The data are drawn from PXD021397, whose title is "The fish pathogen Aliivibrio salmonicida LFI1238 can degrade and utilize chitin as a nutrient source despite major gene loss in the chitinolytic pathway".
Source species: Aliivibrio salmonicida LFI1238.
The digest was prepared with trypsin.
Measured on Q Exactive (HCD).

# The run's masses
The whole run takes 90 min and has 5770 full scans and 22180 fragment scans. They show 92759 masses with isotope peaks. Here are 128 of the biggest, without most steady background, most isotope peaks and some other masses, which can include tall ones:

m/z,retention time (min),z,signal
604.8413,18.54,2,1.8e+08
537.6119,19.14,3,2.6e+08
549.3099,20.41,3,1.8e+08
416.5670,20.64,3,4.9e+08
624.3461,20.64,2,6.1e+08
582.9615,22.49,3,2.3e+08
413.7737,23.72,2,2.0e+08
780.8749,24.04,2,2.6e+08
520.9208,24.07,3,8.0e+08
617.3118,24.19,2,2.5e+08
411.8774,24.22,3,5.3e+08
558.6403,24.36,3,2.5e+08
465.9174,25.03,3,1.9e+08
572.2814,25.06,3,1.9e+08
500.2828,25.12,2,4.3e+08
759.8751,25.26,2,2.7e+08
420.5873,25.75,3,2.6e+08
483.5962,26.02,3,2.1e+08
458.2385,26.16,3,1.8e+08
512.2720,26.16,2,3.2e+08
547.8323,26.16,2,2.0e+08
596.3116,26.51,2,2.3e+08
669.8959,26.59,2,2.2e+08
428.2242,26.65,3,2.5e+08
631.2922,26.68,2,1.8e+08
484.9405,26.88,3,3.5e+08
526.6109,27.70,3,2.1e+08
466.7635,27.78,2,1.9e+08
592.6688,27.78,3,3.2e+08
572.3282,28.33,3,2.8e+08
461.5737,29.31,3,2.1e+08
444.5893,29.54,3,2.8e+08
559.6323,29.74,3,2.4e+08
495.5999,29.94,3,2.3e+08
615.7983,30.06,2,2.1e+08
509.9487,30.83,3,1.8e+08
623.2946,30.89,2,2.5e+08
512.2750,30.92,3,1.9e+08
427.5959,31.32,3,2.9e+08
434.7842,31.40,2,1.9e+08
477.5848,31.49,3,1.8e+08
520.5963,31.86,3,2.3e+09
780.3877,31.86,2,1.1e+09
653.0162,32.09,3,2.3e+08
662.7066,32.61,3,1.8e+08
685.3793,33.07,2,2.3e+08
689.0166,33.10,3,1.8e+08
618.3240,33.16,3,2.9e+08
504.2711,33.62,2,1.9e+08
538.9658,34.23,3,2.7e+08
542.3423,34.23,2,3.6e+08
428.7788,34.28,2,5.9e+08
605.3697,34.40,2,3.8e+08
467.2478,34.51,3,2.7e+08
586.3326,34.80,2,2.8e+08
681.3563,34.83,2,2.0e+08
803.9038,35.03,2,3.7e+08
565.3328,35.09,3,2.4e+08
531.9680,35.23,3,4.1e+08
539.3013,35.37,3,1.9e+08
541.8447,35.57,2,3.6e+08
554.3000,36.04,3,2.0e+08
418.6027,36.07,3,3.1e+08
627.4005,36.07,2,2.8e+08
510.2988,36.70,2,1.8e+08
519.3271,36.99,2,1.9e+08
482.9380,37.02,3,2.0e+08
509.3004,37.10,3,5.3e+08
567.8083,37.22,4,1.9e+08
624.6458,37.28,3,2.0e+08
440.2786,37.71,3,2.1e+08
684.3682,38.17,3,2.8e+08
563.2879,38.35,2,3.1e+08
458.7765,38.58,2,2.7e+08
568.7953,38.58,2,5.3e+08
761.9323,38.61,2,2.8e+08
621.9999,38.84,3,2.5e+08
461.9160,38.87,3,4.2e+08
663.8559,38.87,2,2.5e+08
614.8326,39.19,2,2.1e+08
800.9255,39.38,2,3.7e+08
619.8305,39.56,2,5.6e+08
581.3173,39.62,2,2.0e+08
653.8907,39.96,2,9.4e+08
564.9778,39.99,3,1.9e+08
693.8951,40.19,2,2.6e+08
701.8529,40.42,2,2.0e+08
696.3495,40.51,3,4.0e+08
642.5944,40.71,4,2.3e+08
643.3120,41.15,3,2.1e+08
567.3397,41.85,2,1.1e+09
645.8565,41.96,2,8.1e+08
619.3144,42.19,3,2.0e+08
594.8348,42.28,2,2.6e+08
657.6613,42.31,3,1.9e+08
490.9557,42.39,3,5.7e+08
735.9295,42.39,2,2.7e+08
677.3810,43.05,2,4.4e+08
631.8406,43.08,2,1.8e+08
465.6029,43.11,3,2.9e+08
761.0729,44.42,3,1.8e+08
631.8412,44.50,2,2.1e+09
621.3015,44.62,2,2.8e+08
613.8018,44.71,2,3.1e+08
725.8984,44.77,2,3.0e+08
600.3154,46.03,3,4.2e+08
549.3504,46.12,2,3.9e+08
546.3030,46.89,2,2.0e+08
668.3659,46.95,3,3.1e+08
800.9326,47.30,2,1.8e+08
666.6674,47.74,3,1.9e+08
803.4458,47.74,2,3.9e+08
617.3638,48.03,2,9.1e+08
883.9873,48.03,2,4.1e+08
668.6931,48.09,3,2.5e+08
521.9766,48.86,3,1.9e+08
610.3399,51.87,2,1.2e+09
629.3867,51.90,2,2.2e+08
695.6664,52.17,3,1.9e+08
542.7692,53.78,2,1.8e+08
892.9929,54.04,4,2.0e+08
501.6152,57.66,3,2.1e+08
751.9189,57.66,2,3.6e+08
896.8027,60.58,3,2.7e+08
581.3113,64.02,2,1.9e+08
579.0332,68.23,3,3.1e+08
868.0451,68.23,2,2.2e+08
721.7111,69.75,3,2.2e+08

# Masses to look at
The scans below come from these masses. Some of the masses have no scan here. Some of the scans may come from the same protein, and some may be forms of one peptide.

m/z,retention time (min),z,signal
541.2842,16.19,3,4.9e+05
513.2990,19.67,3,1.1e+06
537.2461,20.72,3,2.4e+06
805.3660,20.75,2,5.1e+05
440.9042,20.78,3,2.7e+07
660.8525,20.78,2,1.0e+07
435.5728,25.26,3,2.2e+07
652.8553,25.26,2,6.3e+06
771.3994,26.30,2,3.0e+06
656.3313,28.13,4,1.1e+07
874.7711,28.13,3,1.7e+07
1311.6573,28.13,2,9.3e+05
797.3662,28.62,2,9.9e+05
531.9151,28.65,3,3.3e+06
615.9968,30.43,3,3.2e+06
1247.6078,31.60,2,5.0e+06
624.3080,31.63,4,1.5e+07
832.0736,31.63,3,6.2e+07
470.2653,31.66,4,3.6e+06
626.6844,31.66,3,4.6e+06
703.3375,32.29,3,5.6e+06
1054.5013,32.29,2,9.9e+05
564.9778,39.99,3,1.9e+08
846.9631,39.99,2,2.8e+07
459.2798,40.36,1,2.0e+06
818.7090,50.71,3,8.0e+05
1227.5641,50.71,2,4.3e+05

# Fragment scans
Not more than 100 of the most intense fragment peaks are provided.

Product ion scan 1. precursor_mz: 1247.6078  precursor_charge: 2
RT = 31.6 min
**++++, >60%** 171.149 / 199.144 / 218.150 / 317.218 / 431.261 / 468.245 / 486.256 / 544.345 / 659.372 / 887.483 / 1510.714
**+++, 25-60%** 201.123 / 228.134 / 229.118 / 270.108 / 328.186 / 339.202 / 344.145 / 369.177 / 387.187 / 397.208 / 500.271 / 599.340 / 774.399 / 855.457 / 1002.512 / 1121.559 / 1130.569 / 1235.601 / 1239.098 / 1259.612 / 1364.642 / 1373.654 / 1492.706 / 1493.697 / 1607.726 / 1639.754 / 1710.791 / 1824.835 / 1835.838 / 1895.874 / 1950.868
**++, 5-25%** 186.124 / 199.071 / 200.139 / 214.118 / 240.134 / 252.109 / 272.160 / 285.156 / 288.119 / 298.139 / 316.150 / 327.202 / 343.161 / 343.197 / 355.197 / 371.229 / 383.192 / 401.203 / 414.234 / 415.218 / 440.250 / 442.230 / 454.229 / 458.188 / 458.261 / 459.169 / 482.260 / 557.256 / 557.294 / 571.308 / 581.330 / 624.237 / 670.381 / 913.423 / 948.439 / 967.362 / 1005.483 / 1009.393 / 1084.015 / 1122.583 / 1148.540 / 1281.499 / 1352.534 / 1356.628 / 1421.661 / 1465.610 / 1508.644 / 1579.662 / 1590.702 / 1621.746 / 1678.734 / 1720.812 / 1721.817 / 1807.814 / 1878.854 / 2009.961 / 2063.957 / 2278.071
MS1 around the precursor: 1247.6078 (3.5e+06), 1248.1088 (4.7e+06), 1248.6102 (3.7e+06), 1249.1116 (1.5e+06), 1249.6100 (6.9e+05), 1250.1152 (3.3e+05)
Fragment ions: 171.149 [a2+] | 186.124 [int(NV-CO)] | 199.144 [b2+] | 200.139 [y2-H2O+] | 201.123 [y2-NH3+] | 214.118 [int(NV)] | 218.150 [y2+] | 228.134 [int(LN)] | 229.118 [int(VE)] | 252.109 [int(HN)] | 270.108 [int(ESA-H2O)] | 272.160 [int(SAI)] | 285.156 [int(NVA)] | 288.119 [int(ESA)] | 298.139 [int(VES-H2O)] | 316.150 [int(VES)] | 317.218 [y3+] | 327.202 [int(LNV)] | 328.186 [b3+] | 343.161 [int(DLN)] | 343.197 [int(SAIA)] | 344.145 [int(DID)] | 387.187 [int(VESA)] | 397.208 [b4-H2O+] | 401.203 [int(ESAI)] | 414.234 [y4-NH3+] | 415.218 [b4+] | 431.261 [y4+] | 442.230 [int(DLNV)] | 458.188 [int(DDLN)] | 458.261 [a5+] | 459.169 [int(DIDD)] | 468.245 [b5-H2O+] | 486.256 [b5+] | 544.345 [y5+] | 581.330 [b6-H2O+] | 599.340 [b6+] | 659.372 [y6+] | 670.381 [b7+] | 774.399 [y7+] | 855.457 [b9+] | 887.483 [y8+] | 948.439 [y18++] | 1002.512 [y9+] | 1084.015 [y21++] | 1121.559 [b11+] | 1130.569 [y11+] | 1148.540 [y22++] | 1235.601 [b12+] | 1239.098 [precursor-NH3++] | 1259.612 [y12+] | 1356.628 [y13-NH3+] | 1364.642 [b13+] | 1373.654 [y13+] | 1421.661 [b14+] | 1492.706 [b15+] | 1493.697 [y14-NH3+] | 1510.714 [y14+] | 1590.702 [b16-NH3+] | 1607.726 [b16+] | 1621.746 [y15-H2O+] | 1639.754 [y15+] | 1710.791 [y16+] | 1720.812 [b17+] | 1721.817 [b17+ isotope] | 1807.814 [y17-NH3+] | 1824.835 [y17+] | 1835.838 [b18+] | 1878.854 [y18-NH3+] | 1895.874 [y18+] | 1950.868 [b19+] | 2063.957 [b20+] | 2278.071 [y22-H2O+]
Candidate peptides: {"VVESAIANAEHNEGADIDDLNVAK": 0.99}
Source protein: Large ribosomal subunit protein uL22 (rplV, B6EPT0)

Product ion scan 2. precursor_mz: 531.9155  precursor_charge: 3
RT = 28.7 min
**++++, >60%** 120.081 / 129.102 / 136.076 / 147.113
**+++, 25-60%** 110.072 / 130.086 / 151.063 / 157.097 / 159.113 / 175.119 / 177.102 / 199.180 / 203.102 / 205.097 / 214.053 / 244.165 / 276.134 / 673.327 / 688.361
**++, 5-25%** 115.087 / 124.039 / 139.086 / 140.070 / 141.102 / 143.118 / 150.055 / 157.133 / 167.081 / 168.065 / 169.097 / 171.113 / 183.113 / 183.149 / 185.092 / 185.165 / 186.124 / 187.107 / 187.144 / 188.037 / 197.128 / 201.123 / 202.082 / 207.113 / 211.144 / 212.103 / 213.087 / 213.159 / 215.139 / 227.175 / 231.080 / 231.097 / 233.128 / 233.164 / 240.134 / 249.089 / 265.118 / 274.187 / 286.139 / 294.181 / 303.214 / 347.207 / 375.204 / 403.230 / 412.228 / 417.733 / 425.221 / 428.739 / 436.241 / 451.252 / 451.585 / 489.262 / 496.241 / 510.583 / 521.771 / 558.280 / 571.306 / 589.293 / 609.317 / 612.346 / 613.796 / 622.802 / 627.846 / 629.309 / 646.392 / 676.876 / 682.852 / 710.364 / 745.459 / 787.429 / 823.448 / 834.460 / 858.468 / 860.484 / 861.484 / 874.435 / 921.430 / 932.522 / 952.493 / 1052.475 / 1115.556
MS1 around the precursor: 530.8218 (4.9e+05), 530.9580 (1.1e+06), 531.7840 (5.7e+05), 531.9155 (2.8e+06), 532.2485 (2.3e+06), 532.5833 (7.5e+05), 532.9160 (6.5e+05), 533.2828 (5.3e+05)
Fragment ions: 120.081 [imm(F)] | 129.102 [y1-H2O+] | 130.086 [y1-NH3+] | 136.076 [imm(Y)] | 147.113 [y1+] | 185.092 [b2-CH4SO+] | 231.080 [b2-H2O+] | 249.089 [b2+] | 286.139 [b3-CH4SO+] | 294.181 [y2+] | 412.228 [y6++] | 425.221 [y3+] | 510.583 [precursor-CH4SO+++] | 558.280 [y8++] | 613.796 [y9-H2O++] | 622.802 [y9++] | 673.327 [y10++] | 710.364 [y5+] | 823.448 [y6+] | 952.493 [y7+] | 1115.556 [y8+]
Candidate peptides: {"TM[+15.9949]TEYELREMFK": 0.99}
Source protein: RNA binding protein (VSAL_II0571, B6ERJ2)

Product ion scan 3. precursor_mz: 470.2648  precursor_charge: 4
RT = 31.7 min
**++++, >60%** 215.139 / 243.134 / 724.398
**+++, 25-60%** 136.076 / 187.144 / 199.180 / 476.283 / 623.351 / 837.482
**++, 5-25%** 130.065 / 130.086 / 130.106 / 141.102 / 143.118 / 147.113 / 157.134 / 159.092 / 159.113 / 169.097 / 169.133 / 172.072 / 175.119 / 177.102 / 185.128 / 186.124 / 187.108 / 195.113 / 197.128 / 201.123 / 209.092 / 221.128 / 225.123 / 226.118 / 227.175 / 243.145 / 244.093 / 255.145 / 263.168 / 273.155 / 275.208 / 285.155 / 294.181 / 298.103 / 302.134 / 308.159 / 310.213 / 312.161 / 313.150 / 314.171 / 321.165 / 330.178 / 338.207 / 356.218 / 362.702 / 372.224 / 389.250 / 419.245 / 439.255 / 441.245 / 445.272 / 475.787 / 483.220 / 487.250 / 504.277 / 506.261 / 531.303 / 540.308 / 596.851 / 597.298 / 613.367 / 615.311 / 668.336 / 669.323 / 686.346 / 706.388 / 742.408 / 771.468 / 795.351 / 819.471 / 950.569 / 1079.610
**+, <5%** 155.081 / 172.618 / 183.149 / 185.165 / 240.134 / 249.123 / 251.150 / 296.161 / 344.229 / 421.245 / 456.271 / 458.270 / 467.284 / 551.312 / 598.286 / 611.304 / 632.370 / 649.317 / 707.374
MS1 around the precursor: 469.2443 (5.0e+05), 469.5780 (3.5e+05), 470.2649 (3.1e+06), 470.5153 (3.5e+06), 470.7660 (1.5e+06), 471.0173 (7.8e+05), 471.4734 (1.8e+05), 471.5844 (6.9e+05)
Fragment ions: 130.086 [y1-NH3+] | 147.113 [y1+] | 157.134 [int(AL-CO)] | 159.113 [int(SV-CO)] | 169.097 [b2-NH3+] | 185.128 [int(AL)] | 186.124 [b2+] | 187.108 [int(SV)] | 187.144 [int(LT-CO)] | 197.128 [int(LT-H2O)] | 199.180 [int(IL-CO)] | 215.139 [int(LT)] | 221.128 [int(TF-CO)] | 225.123 [int(LE-H2O)] | 227.175 [int(IL)] | 243.134 [int(LE)] | 243.145 [int(NK)] | 244.093 [int(DQ)] | 249.123 [int(TF)] | 255.145 [b3-H2O+] | 273.155 [b3+] | 275.208 [y2+] | 296.161 [int(ALE-H2O)] | 302.134 [int(SVD)] | 308.159 [b6++] | 314.171 [int(ALE)] | 330.178 [int(SNK)] | 338.207 [int(LEI-H2O)] | 344.229 [a4+] | 356.218 [int(LEI)] | 362.702 [y6++] | 372.224 [b4+] | 389.250 [y3+] | 419.245 [y7++] | 458.270 [y4-H2O+] | 475.787 [y8++] | 476.283 [y4+] | 487.250 [b5+] | 531.303 [y9-H2O++] | 540.308 [y9++] | 596.851 [y10++] | 597.298 [b6-H2O+] | 598.286 [b6-NH3+] | 615.311 [b6+] | 623.351 [y5+] | 632.370 [y11++] | 668.336 [b7-H2O+] | 669.323 [b7-NH3+] | 686.346 [b7+] | 706.388 [y6-H2O+] | 707.374 [y6-NH3+] | 724.398 [y6+] | 819.471 [y7-H2O+] | 837.482 [y7+] | 950.569 [y8+] | 1079.610 [y9+]
Candidate peptides: {"GKSVDQALEILTFSNKK": 0.99}
Source protein: Large ribosomal subunit protein uL22 (rplV, B6EPT0)

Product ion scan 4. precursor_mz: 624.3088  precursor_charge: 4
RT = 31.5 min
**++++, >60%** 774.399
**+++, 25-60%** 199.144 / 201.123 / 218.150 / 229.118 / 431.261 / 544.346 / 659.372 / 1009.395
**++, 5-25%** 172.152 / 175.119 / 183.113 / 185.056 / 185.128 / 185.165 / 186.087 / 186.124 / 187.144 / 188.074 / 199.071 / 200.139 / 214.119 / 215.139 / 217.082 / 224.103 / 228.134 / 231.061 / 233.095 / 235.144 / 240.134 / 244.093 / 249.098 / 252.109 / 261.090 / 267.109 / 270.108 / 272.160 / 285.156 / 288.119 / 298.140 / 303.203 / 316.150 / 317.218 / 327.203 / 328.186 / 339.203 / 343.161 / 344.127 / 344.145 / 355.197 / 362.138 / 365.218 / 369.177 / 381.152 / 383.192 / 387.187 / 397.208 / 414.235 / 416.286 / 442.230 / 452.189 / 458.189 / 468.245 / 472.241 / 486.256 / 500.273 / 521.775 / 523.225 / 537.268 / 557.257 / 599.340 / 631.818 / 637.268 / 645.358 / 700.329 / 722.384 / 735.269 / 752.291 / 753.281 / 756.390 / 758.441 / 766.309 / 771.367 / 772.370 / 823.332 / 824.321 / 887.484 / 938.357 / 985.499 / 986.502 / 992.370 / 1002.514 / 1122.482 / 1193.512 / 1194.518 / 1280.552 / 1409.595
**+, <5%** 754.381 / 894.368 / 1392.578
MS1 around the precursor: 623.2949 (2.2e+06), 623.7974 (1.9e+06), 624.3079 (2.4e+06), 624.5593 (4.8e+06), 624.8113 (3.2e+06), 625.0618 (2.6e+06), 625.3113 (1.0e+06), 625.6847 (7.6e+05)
The same neutral mass as scan 1, in a different charge state and at about the same time. Shared peaks include that scan's y2+, y3+, y4+, y5+, y6+, y7+, y8+ and y9+.
Fragment ions: 199.144 [b2+] | 200.139 [y2-H2O+] | 201.123 [y2-NH3+] | 218.150 [y2+] | 244.093 [int(GAD)] | 270.108 [int(ESA-H2O)] | 272.160 [int(SAI)] | 285.156 [int(NVA)] | 288.119 [int(ESA)] | 298.140 [int(VES-H2O)] | 316.150 [int(VES)] | 317.218 [y3+] | 327.203 [int(LNV)] | 328.186 [b3+] | 343.161 [int(DLN)] | 344.145 [int(DID)] | 381.152 [int(EHN)] | 387.187 [int(VESA)] | 397.208 [b4-H2O+] | 414.235 [y4-NH3+] | 431.261 [y4+] | 442.230 [int(DLNV)] | 452.189 [int(NAEH)] | 458.189 [int(DDLN)] | 468.245 [b5-H2O+] | 486.256 [b5+] | 544.346 [y5+] | 599.340 [b6+] | 659.372 [y6+] | 756.390 [y7-H2O+] | 774.399 [y7+] | 887.484 [y8+] | 1002.514 [y9+]
Candidate peptides: {"VVESAIANAEHNEGADIDDLNVAK": 0.99}
Source protein: Large ribosomal subunit protein uL22 (rplV, B6EPT0)
Probably mixed in: METIAYGDFAK, 2+, precursor 623.30. Ions: 261.090 [b2+] | 362.138 [b3+] | 365.218 [y3+] | 537.268 [y5+] | 700.329 [y6+] | 771.367 [y7+] | 985.499 [y9+]

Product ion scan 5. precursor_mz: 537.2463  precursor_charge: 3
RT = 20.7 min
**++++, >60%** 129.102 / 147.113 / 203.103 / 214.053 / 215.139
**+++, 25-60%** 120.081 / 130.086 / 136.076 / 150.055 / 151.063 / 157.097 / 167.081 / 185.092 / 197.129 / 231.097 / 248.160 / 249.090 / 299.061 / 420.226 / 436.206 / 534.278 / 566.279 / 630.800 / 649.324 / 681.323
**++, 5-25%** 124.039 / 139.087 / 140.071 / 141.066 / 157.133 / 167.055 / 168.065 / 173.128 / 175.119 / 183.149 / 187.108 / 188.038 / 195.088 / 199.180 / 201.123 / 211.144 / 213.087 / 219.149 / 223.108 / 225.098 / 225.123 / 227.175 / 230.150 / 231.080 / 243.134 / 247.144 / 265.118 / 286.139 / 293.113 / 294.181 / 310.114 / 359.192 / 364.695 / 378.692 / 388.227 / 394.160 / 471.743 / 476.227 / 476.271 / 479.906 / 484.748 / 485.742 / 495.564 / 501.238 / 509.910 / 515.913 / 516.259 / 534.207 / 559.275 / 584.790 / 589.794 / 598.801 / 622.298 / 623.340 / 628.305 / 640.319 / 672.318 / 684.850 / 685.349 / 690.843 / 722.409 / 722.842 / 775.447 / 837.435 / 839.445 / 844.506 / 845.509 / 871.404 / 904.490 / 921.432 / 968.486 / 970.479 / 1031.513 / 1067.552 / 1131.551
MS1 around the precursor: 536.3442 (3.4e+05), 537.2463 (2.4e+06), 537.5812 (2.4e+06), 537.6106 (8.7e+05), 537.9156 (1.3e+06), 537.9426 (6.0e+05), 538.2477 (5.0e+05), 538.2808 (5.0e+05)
Relative to scan 2, this peptide measures about 15.99 Da heavier. Recurring here: scan 2's b2+, y1+ and y2+. Shifted by that mass, divided by the ion's charge: scan 2's y6+ to 839.445, y6++ to 420.226, y7+ to 968.486, y8+ to 1131.551, y8++ to 566.279.
Fragment ions: 120.081 [imm(F)] | 129.102 [y1-H2O+] | 130.086 [y1-NH3+] | 136.076 [imm(Y)] | 147.113 [y1+] | 185.092 [b2-CH4SO+] | 231.080 [b2-H2O+] | 249.090 [b2+] | 286.139 [b3-CH4SO+] | 294.181 [y2+] | 388.227 [y6-CH4SO++] | 394.160 [int(TEY)] | 420.226 [y6++] | 484.748 [y7++] | 515.913 [precursor-CH4SO+++] | 534.278 [y8-CH4SO++] | 566.279 [y8++] | 598.801 [y9-CH4SO++] | 630.800 [y9++] | 649.324 [y10-CH4SO++] | 672.318 [y10-H2O++] | 681.323 [y10++] | 775.447 [y6-CH4SO+] | 839.445 [y6+] | 904.490 [y7-CH4SO+] | 968.486 [y7+] | 1067.552 [y8-CH4SO+] | 1131.551 [y8+]
Candidate peptides: {"TM[+15.9949]TEYELREM[+15.9949]FK": 0.99}
Source protein: RNA binding protein (VSAL_II0571, B6ERJ2)
Probably mixed in: ELISHGHDVFVETK, 3+, precursor 537.61. Ions: 243.134 [b2+] | 248.160 [y2+] | 476.271 [y4+] | 623.340 [y5+] | 722.409 [y6+] | 837.435 [y7+] | 1031.513 [y9+]

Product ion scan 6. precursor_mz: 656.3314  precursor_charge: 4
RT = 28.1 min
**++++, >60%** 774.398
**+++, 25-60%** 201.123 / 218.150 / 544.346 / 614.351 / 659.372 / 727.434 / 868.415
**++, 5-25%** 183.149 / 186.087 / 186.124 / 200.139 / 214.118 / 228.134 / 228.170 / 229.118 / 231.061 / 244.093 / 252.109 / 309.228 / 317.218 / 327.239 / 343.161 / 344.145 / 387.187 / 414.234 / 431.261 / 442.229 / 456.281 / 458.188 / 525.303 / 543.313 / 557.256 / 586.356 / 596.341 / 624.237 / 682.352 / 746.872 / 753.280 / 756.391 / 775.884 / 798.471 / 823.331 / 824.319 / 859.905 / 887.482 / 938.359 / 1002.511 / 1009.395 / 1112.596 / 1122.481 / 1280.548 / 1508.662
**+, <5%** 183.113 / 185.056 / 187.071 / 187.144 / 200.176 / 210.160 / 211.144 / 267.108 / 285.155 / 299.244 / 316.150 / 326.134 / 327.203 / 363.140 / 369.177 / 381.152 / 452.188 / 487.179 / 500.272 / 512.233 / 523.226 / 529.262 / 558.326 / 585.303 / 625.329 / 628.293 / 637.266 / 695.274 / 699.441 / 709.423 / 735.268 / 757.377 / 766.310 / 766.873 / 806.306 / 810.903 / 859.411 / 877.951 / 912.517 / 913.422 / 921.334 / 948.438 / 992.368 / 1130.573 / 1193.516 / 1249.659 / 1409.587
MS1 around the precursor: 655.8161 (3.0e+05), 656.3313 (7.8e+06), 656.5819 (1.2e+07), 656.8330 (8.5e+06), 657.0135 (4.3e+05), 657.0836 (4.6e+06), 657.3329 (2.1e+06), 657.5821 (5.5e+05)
Relative to scan 4, this peptide measures about 128.09 Da heavier. The peaks in common include scan 4's y2+, y3+, y4+, y5+, y6+, y7+, y8+ and y9+. Shifted by that mass: that scan's b2+ to 327.239 (b3+ here), b3+ to 456.281 (b4+ here), b5+ to 614.351 (b6+ here), b6+ to 727.434 (b7+ here).
Fragment ions: 186.087 [int(AN)] | 186.124 [int(NV-CO)] | 187.071 [int(EG)] | 200.139 [y2-H2O+] | 200.176 [a2+] | 201.123 [y2-NH3+] | 210.160 [b2-H2O+] | 211.144 [b2-NH3+] | 214.118 [int(NV)] | 218.150 [y2+] | 228.134 [int(LN)] | 228.170 [b2+] | 229.118 [int(VE)] | 231.061 [int(DD)] | 244.093 [int(NE)] | 252.109 [int(HN)] | 267.108 [int(EH)] | 285.155 [int(NVA)] | 299.244 [a3+] | 309.228 [b3-H2O+] | 316.150 [int(VES)] | 317.218 [y3+] | 327.203 [int(LNV)] | 327.239 [b3+] | 343.161 [int(DLN)] | 344.145 [int(DID)] | 363.140 [int(EHN-H2O)] | 381.152 [int(EHN)] | 387.187 [int(VESA)] | 414.234 [y4-NH3+] | 431.261 [y4+] | 442.229 [int(DLNV)] | 452.188 [int(NAEH)] | 456.281 [b4+] | 458.188 [int(DDLN)] | 525.303 [b5-H2O+] | 543.313 [b5+] | 544.346 [y5+] | 586.356 [a6+] | 596.341 [b6-H2O+] | 614.351 [b6+] | 625.329 [b12++] | 659.372 [y6+] | 682.352 [b13++] | 699.441 [a7+] | 709.423 [b7-H2O+] | 727.434 [b7+] | 746.872 [b14++] | 756.391 [y7-H2O+] | 757.377 [y7-NH3+] | 766.873 [b15-NH3++] | 774.398 [y7+] | 798.471 [b8+] | 810.903 [b16++] | 859.411 [b17-H2O++] | 859.905 [b17-NH3++] | 868.415 [b17++] | 887.482 [y8+] | 912.517 [b9+] | 948.438 [y18++] | 1002.511 [y9+] | 1112.596 [b11+] | 1130.573 [y11+] | 1249.659 [b12+]
Candidate peptides: {"KVVESAIANAEHNEGADIDDLNVAK": 0.99}
Source protein: Large ribosomal subunit protein uL22 (rplV, B6EPT0)

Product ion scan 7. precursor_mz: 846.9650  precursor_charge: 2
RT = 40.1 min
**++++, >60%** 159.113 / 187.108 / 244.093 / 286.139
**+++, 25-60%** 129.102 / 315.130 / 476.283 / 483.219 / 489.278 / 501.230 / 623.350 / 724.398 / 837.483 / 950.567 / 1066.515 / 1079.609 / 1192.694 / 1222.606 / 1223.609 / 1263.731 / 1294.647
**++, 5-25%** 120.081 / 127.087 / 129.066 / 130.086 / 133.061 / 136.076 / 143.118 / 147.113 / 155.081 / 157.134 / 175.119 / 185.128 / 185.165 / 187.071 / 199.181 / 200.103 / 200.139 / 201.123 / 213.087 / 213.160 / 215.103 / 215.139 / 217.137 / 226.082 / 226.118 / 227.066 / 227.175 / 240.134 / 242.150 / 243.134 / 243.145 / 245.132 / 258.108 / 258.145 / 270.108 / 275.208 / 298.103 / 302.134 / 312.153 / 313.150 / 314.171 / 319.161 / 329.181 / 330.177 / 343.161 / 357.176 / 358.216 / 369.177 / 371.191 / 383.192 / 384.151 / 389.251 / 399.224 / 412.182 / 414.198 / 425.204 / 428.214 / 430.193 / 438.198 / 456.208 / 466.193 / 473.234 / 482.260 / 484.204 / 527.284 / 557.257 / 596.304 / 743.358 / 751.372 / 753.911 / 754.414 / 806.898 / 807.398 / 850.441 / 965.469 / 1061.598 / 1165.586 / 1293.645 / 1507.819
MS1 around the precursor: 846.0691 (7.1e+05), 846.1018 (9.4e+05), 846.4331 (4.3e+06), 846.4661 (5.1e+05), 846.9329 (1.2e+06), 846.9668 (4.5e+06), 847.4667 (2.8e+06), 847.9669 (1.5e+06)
Compared with scan 3, the neutral mass is about 185.11 Da lighter. Recurring here: that scan's y2+, y3+, y4+, y5+, y6+, y7+, y8+ and y9+. Shifted by that mass: scan 3's b4+ to 187.108 (b2+ here), b5+ to 302.134 (b3+ here), b6+ to 430.193 (b4+ here), b7+ to 501.230 (b5+ here).
Fragment ions: 120.081 [imm(F)] | 129.102 [y1-H2O+] | 130.086 [y1-NH3+] | 147.113 [y1+] | 159.113 [a2+] | 187.108 [b2+] | 275.208 [y2+] | 302.134 [b3+] | 314.171 [int(ALE)] | 315.130 [int(DQA)] | 330.177 [int(SNK)] | 343.161 [int(VDQ)] | 389.251 [y3+] | 412.182 [b4-H2O+] | 414.198 [int(VDQA)] | 428.214 [int(DQAL)] | 430.193 [b4+] | 473.234 [a5+] | 476.283 [y4+] | 483.219 [b5-H2O+] | 484.204 [b5-NH3+] | 501.230 [b5+] | 596.304 [b6-H2O+] | 623.350 [y5+] | 724.398 [y6+] | 743.358 [b7+] | 753.911 [y13++] | 754.414 [y13++ isotope] | 837.483 [y7+] | 950.567 [y8+] | 1061.598 [y9-H2O+] | 1079.609 [y9+] | 1192.694 [y10+] | 1263.731 [y11+]
Candidate peptides: {"SVDQALEILTFSNKK": 0.99}
Source protein: Large ribosomal subunit protein uL22 (rplV, B6EPT0)

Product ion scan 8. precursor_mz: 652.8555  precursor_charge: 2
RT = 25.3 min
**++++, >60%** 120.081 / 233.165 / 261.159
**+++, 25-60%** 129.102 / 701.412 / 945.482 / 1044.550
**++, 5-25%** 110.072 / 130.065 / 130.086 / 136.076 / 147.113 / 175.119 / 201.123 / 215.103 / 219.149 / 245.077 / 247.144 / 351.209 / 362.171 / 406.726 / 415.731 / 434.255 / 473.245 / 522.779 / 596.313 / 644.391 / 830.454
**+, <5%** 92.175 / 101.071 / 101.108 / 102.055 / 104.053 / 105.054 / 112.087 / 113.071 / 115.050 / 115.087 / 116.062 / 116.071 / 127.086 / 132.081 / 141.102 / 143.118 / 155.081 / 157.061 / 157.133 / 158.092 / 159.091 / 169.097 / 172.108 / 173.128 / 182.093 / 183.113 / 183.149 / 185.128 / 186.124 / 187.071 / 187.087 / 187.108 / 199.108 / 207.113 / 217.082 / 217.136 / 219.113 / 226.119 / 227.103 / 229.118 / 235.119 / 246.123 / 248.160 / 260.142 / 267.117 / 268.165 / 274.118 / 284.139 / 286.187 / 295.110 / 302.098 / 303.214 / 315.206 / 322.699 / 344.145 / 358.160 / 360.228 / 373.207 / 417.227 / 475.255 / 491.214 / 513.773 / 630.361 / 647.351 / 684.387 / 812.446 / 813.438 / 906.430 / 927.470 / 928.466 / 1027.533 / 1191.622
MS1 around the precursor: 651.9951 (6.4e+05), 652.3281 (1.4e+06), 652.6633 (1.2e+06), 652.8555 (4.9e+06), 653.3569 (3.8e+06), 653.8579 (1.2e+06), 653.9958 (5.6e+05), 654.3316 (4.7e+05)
Fragment ions: 101.108 [imm(K)] | 102.055 [imm(E)] | 104.053 [imm(M)] | 112.087 [imm(R-NH3)] | 120.081 [imm(F)] | 127.086 [int(GP-CO)] | 155.081 [int(GP)] | 158.092 [y1-NH3+] | 175.119 [y1+] | 187.071 [int(EG)] | 187.108 [int(VD-CO)] | 215.103 [int(VD)] | 217.082 [int(DE-CO)] | 219.149 [int(FV-CO)] | 233.165 [a2+] | 245.077 [int(DE)] | 247.144 [int(FV)] | 260.142 [int(MK)] | 261.159 [b2+] | 268.165 [int(GPI)] | 286.187 [y2-NH3+] | 302.098 [int(DEG)] | 303.214 [y2+] | 322.699 [y5++] | 344.145 [int(VDE)] | 351.209 [y6++] | 360.228 [b3+] | 362.171 [int(FVD)] | 406.726 [y7-H2O++] | 415.731 [y7++] | 417.227 [y3-NH3+] | 434.255 [y3+] | 473.245 [y8++] | 475.255 [b4+] | 491.214 [int(FVDE)] | 513.773 [y9-H2O++] | 522.779 [y9++] | 596.313 [y10++] | 644.391 [y5+] | 684.387 [y6-NH3+] | 701.412 [y6+] | 812.446 [y7-H2O+] | 830.454 [y7+] | 927.470 [y8-H2O+] | 945.482 [y8+] | 1027.533 [y9-NH3+] | 1044.550 [y9+] | 1191.622 [y10+]
Candidate peptides: {"IFVDEGPIMKR": 0.99}
Source protein: Large ribosomal subunit protein uL22 (rplV, B6EPT0)

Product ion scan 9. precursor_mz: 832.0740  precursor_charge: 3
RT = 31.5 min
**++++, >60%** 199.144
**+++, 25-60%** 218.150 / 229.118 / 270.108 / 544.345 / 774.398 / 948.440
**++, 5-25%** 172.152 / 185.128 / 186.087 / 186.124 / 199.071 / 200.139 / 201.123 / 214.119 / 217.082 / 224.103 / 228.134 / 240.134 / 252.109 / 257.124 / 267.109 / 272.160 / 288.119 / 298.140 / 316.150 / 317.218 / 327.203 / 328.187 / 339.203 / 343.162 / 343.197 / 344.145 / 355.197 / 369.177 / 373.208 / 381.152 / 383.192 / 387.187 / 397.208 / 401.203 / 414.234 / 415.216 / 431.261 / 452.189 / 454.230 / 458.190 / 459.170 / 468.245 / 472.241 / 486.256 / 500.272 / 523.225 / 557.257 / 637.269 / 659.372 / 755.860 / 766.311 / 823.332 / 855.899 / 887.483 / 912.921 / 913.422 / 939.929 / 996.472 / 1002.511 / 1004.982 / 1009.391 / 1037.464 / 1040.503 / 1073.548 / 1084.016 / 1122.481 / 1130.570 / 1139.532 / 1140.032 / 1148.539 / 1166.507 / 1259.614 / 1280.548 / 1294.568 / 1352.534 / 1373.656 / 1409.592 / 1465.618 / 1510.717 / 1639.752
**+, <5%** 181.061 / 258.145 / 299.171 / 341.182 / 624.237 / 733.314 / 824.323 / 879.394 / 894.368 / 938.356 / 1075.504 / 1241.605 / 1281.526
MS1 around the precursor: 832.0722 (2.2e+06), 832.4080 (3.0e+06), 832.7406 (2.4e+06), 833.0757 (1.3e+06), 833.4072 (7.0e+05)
Same neutral mass as scan 1, in a different charge state and at about the same time. The peaks in common include that scan's y11+, y12+, y13+, y14+, y15+, y18++, y21++ and y22++.
Fragment ions: 185.128 [int(AI)] | 186.087 [int(AN)] | 186.124 [int(NV-CO)] | 199.071 [int(ES-H2O)] | 199.144 [b2+] | 200.139 [y2-H2O+] | 201.123 [y2-NH3+] | 214.119 [int(NV)] | 217.082 [int(ES)] | 218.150 [y2+] | 228.134 [int(LN)] | 229.118 [int(VE)] | 252.109 [int(HN)] | 257.124 [int(ANA)] | 267.109 [int(EH)] | 270.108 [int(ESA-H2O)] | 272.160 [int(SAI)] | 288.119 [int(ESA)] | 298.140 [int(VES-H2O)] | 299.171 [int(IAN)] | 316.150 [int(VES)] | 317.218 [y3+] | 327.203 [int(LNV)] | 328.187 [b3+] | 343.162 [int(DLN)] | 343.197 [int(SAIA)] | 344.145 [int(DID)] | 381.152 [int(EHN)] | 387.187 [int(VESA)] | 397.208 [b4-H2O+] | 401.203 [int(ESAI)] | 414.234 [y4-NH3+] | 415.216 [b4+] | 431.261 [y4+] | 452.189 [int(NAEH)] | 458.190 [int(DDLN)] | 459.170 [int(DIDD)] | 468.245 [b5-H2O+] | 486.256 [b5+] | 544.345 [y5+] | 659.372 [y6+] | 755.860 [y14++] | 774.398 [y7+] | 855.899 [y16++] | 887.483 [y8+] | 912.921 [y17++] | 913.422 [y17++ isotope] | 939.929 [y18-NH3++] | 948.440 [y18++] | 996.472 [y19-NH3++] | 1002.511 [y9+] | 1004.982 [y19++] | 1040.503 [y20++] | 1073.548 [y10+] | 1075.504 [y21-NH3++] | 1084.016 [y21++] | 1130.570 [y11+] | 1139.532 [y22-H2O++] | 1140.032 [y22-NH3++] | 1148.539 [y22++] | 1241.605 [y12-H2O+] | 1259.614 [y12+] | 1373.656 [y13+] | 1510.717 [y14+] | 1639.752 [y15+]
Candidate peptides: {"VVESAIANAEHNEGADIDDLNVAK": 0.99}
Source protein: Large ribosomal subunit protein uL22 (rplV, B6EPT0)

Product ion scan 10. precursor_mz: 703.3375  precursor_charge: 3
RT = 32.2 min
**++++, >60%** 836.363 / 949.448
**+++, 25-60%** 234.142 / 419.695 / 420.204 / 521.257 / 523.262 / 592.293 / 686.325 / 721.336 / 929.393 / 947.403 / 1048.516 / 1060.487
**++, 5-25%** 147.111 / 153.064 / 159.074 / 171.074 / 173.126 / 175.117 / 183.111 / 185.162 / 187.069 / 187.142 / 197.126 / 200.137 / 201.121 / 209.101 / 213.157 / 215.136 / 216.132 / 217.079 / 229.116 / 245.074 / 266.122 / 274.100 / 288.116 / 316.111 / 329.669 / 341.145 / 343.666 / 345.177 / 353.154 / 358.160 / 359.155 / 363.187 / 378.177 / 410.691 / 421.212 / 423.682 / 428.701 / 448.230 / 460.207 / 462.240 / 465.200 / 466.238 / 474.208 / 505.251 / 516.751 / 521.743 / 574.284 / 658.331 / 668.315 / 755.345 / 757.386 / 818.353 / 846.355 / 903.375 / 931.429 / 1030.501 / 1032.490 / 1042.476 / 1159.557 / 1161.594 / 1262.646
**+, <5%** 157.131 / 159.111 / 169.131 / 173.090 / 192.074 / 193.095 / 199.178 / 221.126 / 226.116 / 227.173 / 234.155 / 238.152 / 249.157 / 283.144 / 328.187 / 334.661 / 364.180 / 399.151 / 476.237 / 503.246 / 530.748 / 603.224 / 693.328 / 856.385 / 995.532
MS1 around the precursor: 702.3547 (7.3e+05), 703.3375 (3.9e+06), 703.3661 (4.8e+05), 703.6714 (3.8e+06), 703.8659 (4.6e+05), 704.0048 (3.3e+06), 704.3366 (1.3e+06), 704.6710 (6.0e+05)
Fragment ions: 147.111 [y1+] | 173.090 [y3-H2O++] | 209.101 [b2+] | 216.132 [y2-H2O+] | 234.142 [y2+] | 266.122 [b3+] | 316.111 [int(DEA)] | 328.187 [int(VLD)] | 334.661 [b7-H2O++] | 343.666 [b7++] | 345.177 [y3-H2O+] | 353.154 [b4+] | 358.160 [int(LDE)] | 359.155 [int(EATG)] | 363.187 [y3+] | 420.204 [y4+] | 423.682 [b8++] | 448.230 [b5-H2O+] | 465.200 [b9-H2O++] | 466.238 [b5+] | 474.208 [b9++] | 503.246 [y5-H2O+] | 505.251 [b6-H2O+] | 521.257 [y5+] | 521.743 [b10-H2O++] | 523.262 [b6+] | 530.748 [b10++] | 574.284 [y6-H2O+] | 592.293 [y6+] | 658.331 [a7+] | 668.315 [b7-H2O+] | 686.325 [b7+] | 721.336 [y7+] | 818.353 [y8-H2O+] | 836.363 [y8+] | 846.355 [b8+] | 929.393 [b9-H2O+] | 931.429 [y9-H2O+] | 947.403 [b9+] | 949.448 [y9+] | 1030.501 [y10-H2O+] | 1032.490 [a10+] | 1042.476 [b10-H2O+] | 1048.516 [y10+] | 1060.487 [b10+] | 1159.557 [b11+] | 1161.594 [y11+] | 1262.646 [y12+]
Candidate peptides: {"AHGSLGYC[+57.0215]TLVLDEATGESK": 0.99}
Source protein: RNA binding protein (VSAL_II0571, B6ERJ2)

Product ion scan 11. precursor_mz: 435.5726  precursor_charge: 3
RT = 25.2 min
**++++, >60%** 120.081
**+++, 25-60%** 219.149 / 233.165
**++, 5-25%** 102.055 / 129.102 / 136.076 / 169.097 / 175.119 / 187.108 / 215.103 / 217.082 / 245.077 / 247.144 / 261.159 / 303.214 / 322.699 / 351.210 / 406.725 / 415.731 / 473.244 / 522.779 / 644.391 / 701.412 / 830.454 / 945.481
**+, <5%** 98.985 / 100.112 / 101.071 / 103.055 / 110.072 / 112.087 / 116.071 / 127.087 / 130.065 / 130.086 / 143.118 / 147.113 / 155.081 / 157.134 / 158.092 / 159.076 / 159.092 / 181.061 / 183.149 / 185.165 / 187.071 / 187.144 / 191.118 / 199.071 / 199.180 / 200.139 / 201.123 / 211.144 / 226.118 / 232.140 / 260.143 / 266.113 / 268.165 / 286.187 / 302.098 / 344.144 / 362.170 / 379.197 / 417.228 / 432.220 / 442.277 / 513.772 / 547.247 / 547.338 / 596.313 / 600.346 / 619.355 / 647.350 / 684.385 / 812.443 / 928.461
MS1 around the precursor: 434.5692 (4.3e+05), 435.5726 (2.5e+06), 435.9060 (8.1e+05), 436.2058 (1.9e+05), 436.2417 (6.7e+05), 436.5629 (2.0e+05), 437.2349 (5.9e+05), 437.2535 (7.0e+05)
The same neutral mass as scan 8, at another charge and at about the same time. The peaks in common include that scan's y6+, y6++, y7+, y7++, y8+, y8++, y9++ and y10++.
Fragment ions: 102.055 [imm(E)] | 112.087 [imm(R-NH3)] | 120.081 [imm(F)] | 127.087 [int(GP-CO)] | 155.081 [int(GP)] | 158.092 [y1-NH3+] | 159.076 [int(EG-CO)] | 175.119 [y1+] | 183.149 [int(PI-CO)] | 187.071 [int(EG)] | 187.108 [int(VD-CO)] | 211.144 [int(PI)] | 215.103 [int(VD)] | 217.082 [int(DE-CO)] | 219.149 [int(FV-CO)] | 233.165 [a2+] | 245.077 [int(DE)] | 247.144 [int(FV)] | 260.143 [int(MK)] | 261.159 [b2+] | 268.165 [int(GPI)] | 286.187 [y2-NH3+] | 302.098 [int(DEG)] | 303.214 [y2+] | 322.699 [y5++] | 344.144 [int(VDE)] | 351.210 [y6++] | 362.170 [int(FVD)] | 406.725 [y7-H2O++] | 415.731 [y7++] | 417.228 [y3-NH3+] | 473.244 [y8++] | 513.772 [y9-H2O++] | 522.779 [y9++] | 547.338 [y4+] | 596.313 [y10++] | 644.391 [y5+] | 684.385 [y6-NH3+] | 701.412 [y6+] | 812.443 [y7-H2O+] | 830.454 [y7+] | 928.461 [y8-NH3+] | 945.481 [y8+]
Candidate peptides: {"IFVDEGPIMKR": 0.99}
Source protein: Large ribosomal subunit protein uL22 (rplV, B6EPT0)

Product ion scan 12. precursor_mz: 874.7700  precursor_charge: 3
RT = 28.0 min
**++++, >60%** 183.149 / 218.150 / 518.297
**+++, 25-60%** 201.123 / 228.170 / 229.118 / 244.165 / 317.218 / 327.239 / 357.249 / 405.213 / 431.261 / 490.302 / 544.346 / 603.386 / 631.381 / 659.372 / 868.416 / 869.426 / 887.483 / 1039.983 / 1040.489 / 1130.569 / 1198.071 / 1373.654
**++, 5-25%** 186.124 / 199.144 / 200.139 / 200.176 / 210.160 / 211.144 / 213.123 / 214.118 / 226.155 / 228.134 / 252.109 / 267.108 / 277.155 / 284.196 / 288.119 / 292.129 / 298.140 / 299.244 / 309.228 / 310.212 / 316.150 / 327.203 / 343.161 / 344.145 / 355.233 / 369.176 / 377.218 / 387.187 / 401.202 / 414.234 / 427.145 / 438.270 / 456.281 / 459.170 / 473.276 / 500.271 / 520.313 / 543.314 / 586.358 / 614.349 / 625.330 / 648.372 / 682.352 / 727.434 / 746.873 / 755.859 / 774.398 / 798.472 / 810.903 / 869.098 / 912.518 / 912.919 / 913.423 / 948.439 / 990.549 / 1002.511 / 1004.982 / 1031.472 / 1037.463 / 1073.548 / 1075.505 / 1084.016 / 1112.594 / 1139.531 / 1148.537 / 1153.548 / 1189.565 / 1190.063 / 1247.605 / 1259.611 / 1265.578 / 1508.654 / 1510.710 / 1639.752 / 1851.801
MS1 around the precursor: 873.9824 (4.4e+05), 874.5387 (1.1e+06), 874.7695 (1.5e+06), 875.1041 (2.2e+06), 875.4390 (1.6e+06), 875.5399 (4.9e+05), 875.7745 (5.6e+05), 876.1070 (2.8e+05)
Same neutral mass as scan 6, in a different charge state and at about the same time. The peaks in common include scan 6's y4+, y5+, y6+, y7+, y8+, y9+, y11+ and y18++.
Fragment ions: 186.124 [int(NV-CO)] | 199.144 [int(VV)] | 200.139 [y2-H2O+] | 200.176 [a2+] | 201.123 [y2-NH3+] | 210.160 [b2-H2O+] | 211.144 [b2-NH3+] | 214.118 [int(NV)] | 218.150 [y2+] | 228.134 [int(LN)] | 228.170 [b2+] | 229.118 [int(VE)] | 252.109 [int(HN)] | 267.108 [int(EH)] | 288.119 [int(ESA)] | 298.140 [int(VES-H2O)] | 299.244 [a3+] | 309.228 [b3-H2O+] | 310.212 [b3-NH3+] | 316.150 [int(VES)] | 317.218 [y3+] | 327.203 [int(LNV)] | 327.239 [b3+] | 343.161 [int(DLN)] | 344.145 [int(DID)] | 387.187 [int(VESA)] | 401.202 [int(ESAI)] | 414.234 [y4-NH3+] | 431.261 [y4+] | 438.270 [b4-H2O+] | 456.281 [b4+] | 459.170 [int(DIDD)] | 543.314 [b5+] | 544.346 [y5+] | 586.358 [a6+] | 614.349 [b6+] | 625.330 [b12++] | 659.372 [y6+] | 682.352 [b13++] | 727.434 [b7+] | 746.873 [b14++] | 755.859 [y14++] | 774.398 [y7+] | 798.472 [b8+] | 810.903 [b16++] | 868.416 [b17++] | 869.098 [precursor-NH3+++] | 869.426 [precursor-NH3+++ isotope] | 887.483 [y8+] | 912.518 [b9+] | 912.919 [y17++] | 913.423 [y17++ isotope] | 948.439 [y18++] | 1002.511 [y9+] | 1004.982 [y19++] | 1031.472 [b20-NH3++] | 1039.983 [b20++] | 1040.489 [b20++ isotope] | 1073.548 [y10+] | 1075.505 [y21-NH3++] | 1084.016 [y21++] | 1112.594 [b11+] | 1130.569 [y11+] | 1139.531 [y22-H2O++] | 1148.537 [y22++] | 1153.548 [b22++] | 1189.565 [y23-NH3++] | 1190.063 [y23-NH3++ isotope] | 1198.071 [y23++] | 1247.605 [y24++] | 1259.611 [y12+] | 1373.654 [y13+] | 1510.710 [y14+] | 1639.752 [y15+]
Candidate peptides: {"KVVESAIANAEHNEGADIDDLNVAK": 0.99}
Source protein: Large ribosomal subunit protein uL22 (rplV, B6EPT0)

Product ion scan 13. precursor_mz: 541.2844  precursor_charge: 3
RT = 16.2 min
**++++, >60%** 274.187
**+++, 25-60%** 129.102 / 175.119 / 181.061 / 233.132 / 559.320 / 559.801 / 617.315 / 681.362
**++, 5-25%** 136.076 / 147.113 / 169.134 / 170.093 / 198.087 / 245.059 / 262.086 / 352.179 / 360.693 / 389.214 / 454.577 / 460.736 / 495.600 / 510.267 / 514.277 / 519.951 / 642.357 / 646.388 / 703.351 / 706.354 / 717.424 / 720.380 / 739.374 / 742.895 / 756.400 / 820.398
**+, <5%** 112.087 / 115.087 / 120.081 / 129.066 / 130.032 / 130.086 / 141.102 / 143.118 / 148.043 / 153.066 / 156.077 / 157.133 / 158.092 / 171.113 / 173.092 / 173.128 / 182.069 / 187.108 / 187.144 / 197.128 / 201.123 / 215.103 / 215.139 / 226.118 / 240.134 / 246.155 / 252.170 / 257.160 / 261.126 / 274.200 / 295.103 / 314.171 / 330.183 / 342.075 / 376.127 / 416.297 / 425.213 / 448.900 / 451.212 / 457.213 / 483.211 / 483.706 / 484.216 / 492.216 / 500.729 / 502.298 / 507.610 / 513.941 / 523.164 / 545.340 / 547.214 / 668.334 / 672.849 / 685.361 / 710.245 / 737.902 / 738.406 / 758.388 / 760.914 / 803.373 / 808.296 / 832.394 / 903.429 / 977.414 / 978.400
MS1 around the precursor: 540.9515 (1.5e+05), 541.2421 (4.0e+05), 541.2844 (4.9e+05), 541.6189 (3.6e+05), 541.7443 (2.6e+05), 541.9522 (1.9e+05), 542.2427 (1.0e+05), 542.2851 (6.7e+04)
Fragment ions: 112.087 [imm(R-NH3)] | 136.076 [imm(Y)] | 158.092 [y1-NH3+] | 175.119 [y1+] | 197.128 [b2-CH4SO+] | 233.132 [a2+] | 261.126 [b2+] | 314.171 [int(DVV)] | 352.179 [y5-NH3++] | 360.693 [y5++] | 425.213 [y6++] | 454.577 [y11+++] | 460.736 [y7++] | 510.267 [y8++] | 519.951 [precursor-CH4SO+++] | 559.801 [y9++] | 617.315 [y10++] | 672.849 [y11-NH3++] | 681.362 [y11++] | 685.361 [b6-NH3+] | 703.351 [y5-NH3+] | 720.380 [y5+] | 737.902 [y12++] | 738.406 [y12++ isotope] | 756.400 [b7-NH3+] | 832.394 [y6-NH3+] | 903.429 [y7-NH3+]
Candidate peptides: {"M[+15.9949]IKDVVAEPYRER": 0.99}
Source protein: Homoserine kinase (thrB, B6EKY7)
Probably mixed in: NM[+15.9949]NM[+15.9949]GIDVR, 2+, precursor 541.24. Ions: 262.086 [b2+] | 274.187 [y2+] | 376.127 [b3+] | 389.214 [y3+] | 502.298 [y4+] | 523.164 [b4+] | 559.320 [y5+] | 706.354 [y6+] | 808.296 [b7+] | 820.398 [y7+]

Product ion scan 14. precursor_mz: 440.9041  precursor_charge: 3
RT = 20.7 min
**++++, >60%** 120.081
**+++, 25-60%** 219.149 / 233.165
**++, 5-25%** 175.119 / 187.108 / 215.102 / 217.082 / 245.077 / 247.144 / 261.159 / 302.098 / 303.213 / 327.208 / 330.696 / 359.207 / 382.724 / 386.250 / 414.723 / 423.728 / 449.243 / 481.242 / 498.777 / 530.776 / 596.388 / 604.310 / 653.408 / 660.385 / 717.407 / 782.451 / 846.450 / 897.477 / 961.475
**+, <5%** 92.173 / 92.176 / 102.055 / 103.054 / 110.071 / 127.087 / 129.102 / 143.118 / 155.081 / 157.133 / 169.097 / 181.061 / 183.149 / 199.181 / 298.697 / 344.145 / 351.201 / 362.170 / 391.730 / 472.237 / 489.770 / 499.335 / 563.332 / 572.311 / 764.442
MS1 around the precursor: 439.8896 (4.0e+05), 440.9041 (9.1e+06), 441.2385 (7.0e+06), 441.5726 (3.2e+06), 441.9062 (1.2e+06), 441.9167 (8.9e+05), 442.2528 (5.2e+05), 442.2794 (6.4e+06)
Against scan 8, the neutral mass is about 15.99 Da heavier. Recurring here: scan 8's b2+, y1+ and y2+. Moved by the same mass, divided by the ion's charge: scan 8's y5+ to 660.385, y5++ to 330.696, y6+ to 717.407, y6++ to 359.207, y7+ to 846.450.
Fragment ions: 102.055 [imm(E)] | 120.081 [imm(F)] | 127.087 [int(GP-CO)] | 155.081 [int(GP)] | 175.119 [y1+] | 187.108 [int(VD-CO)] | 215.102 [int(VD)] | 217.082 [int(DE-CO)] | 219.149 [int(FV-CO)] | 233.165 [a2+] | 245.077 [int(DE)] | 247.144 [int(FV)] | 261.159 [b2+] | 298.697 [y5-CH4SO++] | 302.098 [int(DEG)] | 303.213 [y2+] | 327.208 [y6-CH4SO++] | 330.696 [y5++] | 344.145 [int(VDE)] | 359.207 [y6++] | 362.170 [int(FVD)] | 386.250 [y3-CH4SO+] | 391.730 [y7-CH4SO++] | 414.723 [y7-H2O++] | 423.728 [y7++] | 449.243 [y8-CH4SO++] | 472.237 [y8-H2O++] | 481.242 [y8++] | 498.777 [y9-CH4SO++] | 499.335 [y4-CH4SO+] | 530.776 [y9++] | 563.332 [y4+] | 572.311 [y10-CH4SO++] | 596.388 [y5-CH4SO+] | 604.310 [y10++] | 653.408 [y6-CH4SO+] | 660.385 [y5+] | 717.407 [y6+] | 782.451 [y7-CH4SO+] | 846.450 [y7+] | 897.477 [y8-CH4SO+] | 961.475 [y8+]
Candidate peptides: {"IFVDEGPIM[+15.9949]KR": 0.99}
Source protein: Large ribosomal subunit protein uL22 (rplV, B6EPT0)

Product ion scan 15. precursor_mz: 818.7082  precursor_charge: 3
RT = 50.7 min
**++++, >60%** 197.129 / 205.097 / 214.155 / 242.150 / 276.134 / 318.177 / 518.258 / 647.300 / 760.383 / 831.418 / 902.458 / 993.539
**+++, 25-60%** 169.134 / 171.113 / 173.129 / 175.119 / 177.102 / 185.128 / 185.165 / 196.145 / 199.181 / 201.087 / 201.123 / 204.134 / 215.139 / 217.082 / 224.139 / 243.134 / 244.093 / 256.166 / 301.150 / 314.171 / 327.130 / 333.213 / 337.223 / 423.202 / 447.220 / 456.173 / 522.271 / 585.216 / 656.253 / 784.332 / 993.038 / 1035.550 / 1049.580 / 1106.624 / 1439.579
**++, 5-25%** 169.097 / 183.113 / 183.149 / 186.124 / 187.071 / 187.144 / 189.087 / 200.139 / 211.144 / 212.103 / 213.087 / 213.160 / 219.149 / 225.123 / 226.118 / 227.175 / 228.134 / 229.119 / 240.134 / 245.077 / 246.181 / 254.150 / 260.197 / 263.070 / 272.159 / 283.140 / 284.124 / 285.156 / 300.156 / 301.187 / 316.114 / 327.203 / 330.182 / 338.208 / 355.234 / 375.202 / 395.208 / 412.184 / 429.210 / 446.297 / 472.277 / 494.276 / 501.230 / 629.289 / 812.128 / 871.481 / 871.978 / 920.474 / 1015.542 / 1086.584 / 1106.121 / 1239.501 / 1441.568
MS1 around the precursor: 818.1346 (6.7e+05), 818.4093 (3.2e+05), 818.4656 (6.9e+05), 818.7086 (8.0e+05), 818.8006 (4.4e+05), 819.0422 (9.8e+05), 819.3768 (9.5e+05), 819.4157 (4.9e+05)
Fragment ions: 177.102 [a2+] | 186.124 [y2-H2O+] | 204.134 [y2+] | 205.097 [b2+] | 256.166 [int(ALA)] | 276.134 [b3+] | 301.150 [y3-NH3+] | 314.171 [int(EAL)] | 318.177 [y3+] | 327.130 [int(PND)] | 327.203 [int(ALAA)] | 395.208 [a4+] | 423.202 [b4+] | 429.210 [y4-H2O+] | 447.220 [y4+] | 456.173 [int(PNDE)] | 494.276 [a5+] | 501.230 [y5-NH3+] | 518.258 [y5+] | 522.271 [b5+] | 585.216 [int(PNDEE)] | 629.289 [y6-H2O+] | 647.300 [y6+] | 656.253 [int(PNDEEA)] | 760.383 [y7+] | 784.332 [b7+] | 831.418 [y8+] | 902.458 [y9+] | 1015.542 [y10+] | 1086.584 [y11+] | 1239.501 [b11+] | 1439.579 [b13+]
Candidate peptides: {"GFAFVDM[+15.9949]PNDEEALAAIEAENGK": 0.99}
Source protein: RNA binding protein (VSAL_II0571, B6ERJ2)

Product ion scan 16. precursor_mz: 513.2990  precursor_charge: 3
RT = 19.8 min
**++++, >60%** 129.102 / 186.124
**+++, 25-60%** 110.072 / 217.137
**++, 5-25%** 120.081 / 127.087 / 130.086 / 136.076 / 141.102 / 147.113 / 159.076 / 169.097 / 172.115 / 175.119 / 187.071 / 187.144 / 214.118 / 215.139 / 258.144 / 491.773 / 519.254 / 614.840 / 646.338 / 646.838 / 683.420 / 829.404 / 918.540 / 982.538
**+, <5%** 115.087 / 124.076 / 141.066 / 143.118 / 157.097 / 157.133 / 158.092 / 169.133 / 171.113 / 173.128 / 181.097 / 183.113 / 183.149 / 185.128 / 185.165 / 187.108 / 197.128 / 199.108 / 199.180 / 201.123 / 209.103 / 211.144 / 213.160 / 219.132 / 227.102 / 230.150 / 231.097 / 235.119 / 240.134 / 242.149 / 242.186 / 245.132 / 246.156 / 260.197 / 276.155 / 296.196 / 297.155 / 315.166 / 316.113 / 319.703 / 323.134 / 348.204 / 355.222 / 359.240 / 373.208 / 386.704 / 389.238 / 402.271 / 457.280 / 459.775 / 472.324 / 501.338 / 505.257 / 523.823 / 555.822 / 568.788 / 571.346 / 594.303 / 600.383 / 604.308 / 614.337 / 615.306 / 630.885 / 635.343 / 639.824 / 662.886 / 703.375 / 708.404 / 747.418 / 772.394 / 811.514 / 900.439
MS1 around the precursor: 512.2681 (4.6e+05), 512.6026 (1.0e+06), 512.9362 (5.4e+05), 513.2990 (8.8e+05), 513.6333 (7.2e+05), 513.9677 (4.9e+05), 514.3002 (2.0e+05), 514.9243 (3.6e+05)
Fragment ions: 110.072 [imm(H)] | 129.102 [y1-H2O+] | 130.086 [y1-NH3+] | 147.113 [y1+] | 186.124 [a2+] | 214.118 [b2+] | 258.144 [y2-H2O+] | 276.155 [y2+] | 297.155 [b3-H2O+] | 315.166 [b3+] | 348.204 [int(PIH)] | 386.704 [y6++] | 389.238 [y3+] | 459.775 [y8-CH4SO++] | 491.773 [y8++] | 523.823 [y9-CH4SO++] | 555.822 [y9++] | 571.346 [y5-CH4SO+] | 594.303 [int(PIHM[+15.9949]V)] | 630.885 [y11-CH4SO++] | 635.343 [y5+] | 662.886 [y11++] | 708.404 [y6-CH4SO+] | 918.540 [y8-CH4SO+] | 982.538 [y8+]
Candidate peptides: {"NVTLKPIHM[+15.9949]VLEK": 0.99}
Source protein: Homoserine kinase (thrB, B6EKY7)

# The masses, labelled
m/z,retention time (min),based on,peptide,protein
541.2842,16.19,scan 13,M[+15.9949]IKDVVAEPYRER,thrB
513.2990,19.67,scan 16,NVTLKPIHM[+15.9949]VLEK,thrB
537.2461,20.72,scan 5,TM[+15.9949]TEYELREM[+15.9949]FK,RNA binding protein (B6ERJ2)
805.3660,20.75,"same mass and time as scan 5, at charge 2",TM[+15.9949]TEYELREM[+15.9949]FK,RNA binding protein (B6ERJ2)
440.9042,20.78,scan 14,IFVDEGPIM[+15.9949]KR,rplV
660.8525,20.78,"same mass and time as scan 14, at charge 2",IFVDEGPIM[+15.9949]KR,rplV
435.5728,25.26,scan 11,IFVDEGPIMKR,rplV
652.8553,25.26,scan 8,IFVDEGPIMKR,rplV
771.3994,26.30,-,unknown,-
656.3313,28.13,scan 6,KVVESAIANAEHNEGADIDDLNVAK,rplV
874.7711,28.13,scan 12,KVVESAIANAEHNEGADIDDLNVAK,rplV
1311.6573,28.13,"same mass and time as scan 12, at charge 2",KVVESAIANAEHNEGADIDDLNVAK,rplV
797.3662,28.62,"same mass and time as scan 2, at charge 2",TM[+15.9949]TEYELREMFK,RNA binding protein (B6ERJ2)
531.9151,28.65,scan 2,TM[+15.9949]TEYELREMFK,RNA binding protein (B6ERJ2)
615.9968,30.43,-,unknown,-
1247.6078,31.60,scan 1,VVESAIANAEHNEGADIDDLNVAK,rplV
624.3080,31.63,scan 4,VVESAIANAEHNEGADIDDLNVAK,rplV
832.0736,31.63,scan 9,VVESAIANAEHNEGADIDDLNVAK,rplV
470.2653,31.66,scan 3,GKSVDQALEILTFSNKK,rplV
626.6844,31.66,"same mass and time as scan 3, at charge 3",GKSVDQALEILTFSNKK,rplV
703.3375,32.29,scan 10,AHGSLGYC[+57.0215]TLVLDEATGESK,RNA binding protein (B6ERJ2)
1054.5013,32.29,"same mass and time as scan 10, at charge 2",AHGSLGYC[+57.0215]TLVLDEATGESK,RNA binding protein (B6ERJ2)
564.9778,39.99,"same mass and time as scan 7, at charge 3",SVDQALEILTFSNKK,rplV
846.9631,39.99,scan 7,SVDQALEILTFSNKK,rplV
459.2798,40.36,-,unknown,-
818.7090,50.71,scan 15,GFAFVDM[+15.9949]PNDEEALAAIEAENGK,RNA binding protein (B6ERJ2)
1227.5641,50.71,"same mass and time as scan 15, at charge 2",GFAFVDM[+15.9949]PNDEEALAAIEAENGK,RNA binding protein (B6ERJ2)

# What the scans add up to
- Scans 1, 3, 4, 6, 7, 8, 9, 11, 12 and 14: 5 peptides of Large ribosomal subunit protein uL22 (rplV, B6EPT0). These scans cover residues 26-42 and 49-84 of its 110 residues.
- Scans 2, 5, 10 and 15: 3 peptides of RNA binding protein (VSAL_II0571, B6ERJ2). These scans cover residues 11-65 of its 78 residues.
- Scans 13 and 16: 2 peptides of Homoserine kinase (thrB, B6EKY7). These scans cover residues 82-94 and 231-243 of its 318 residues.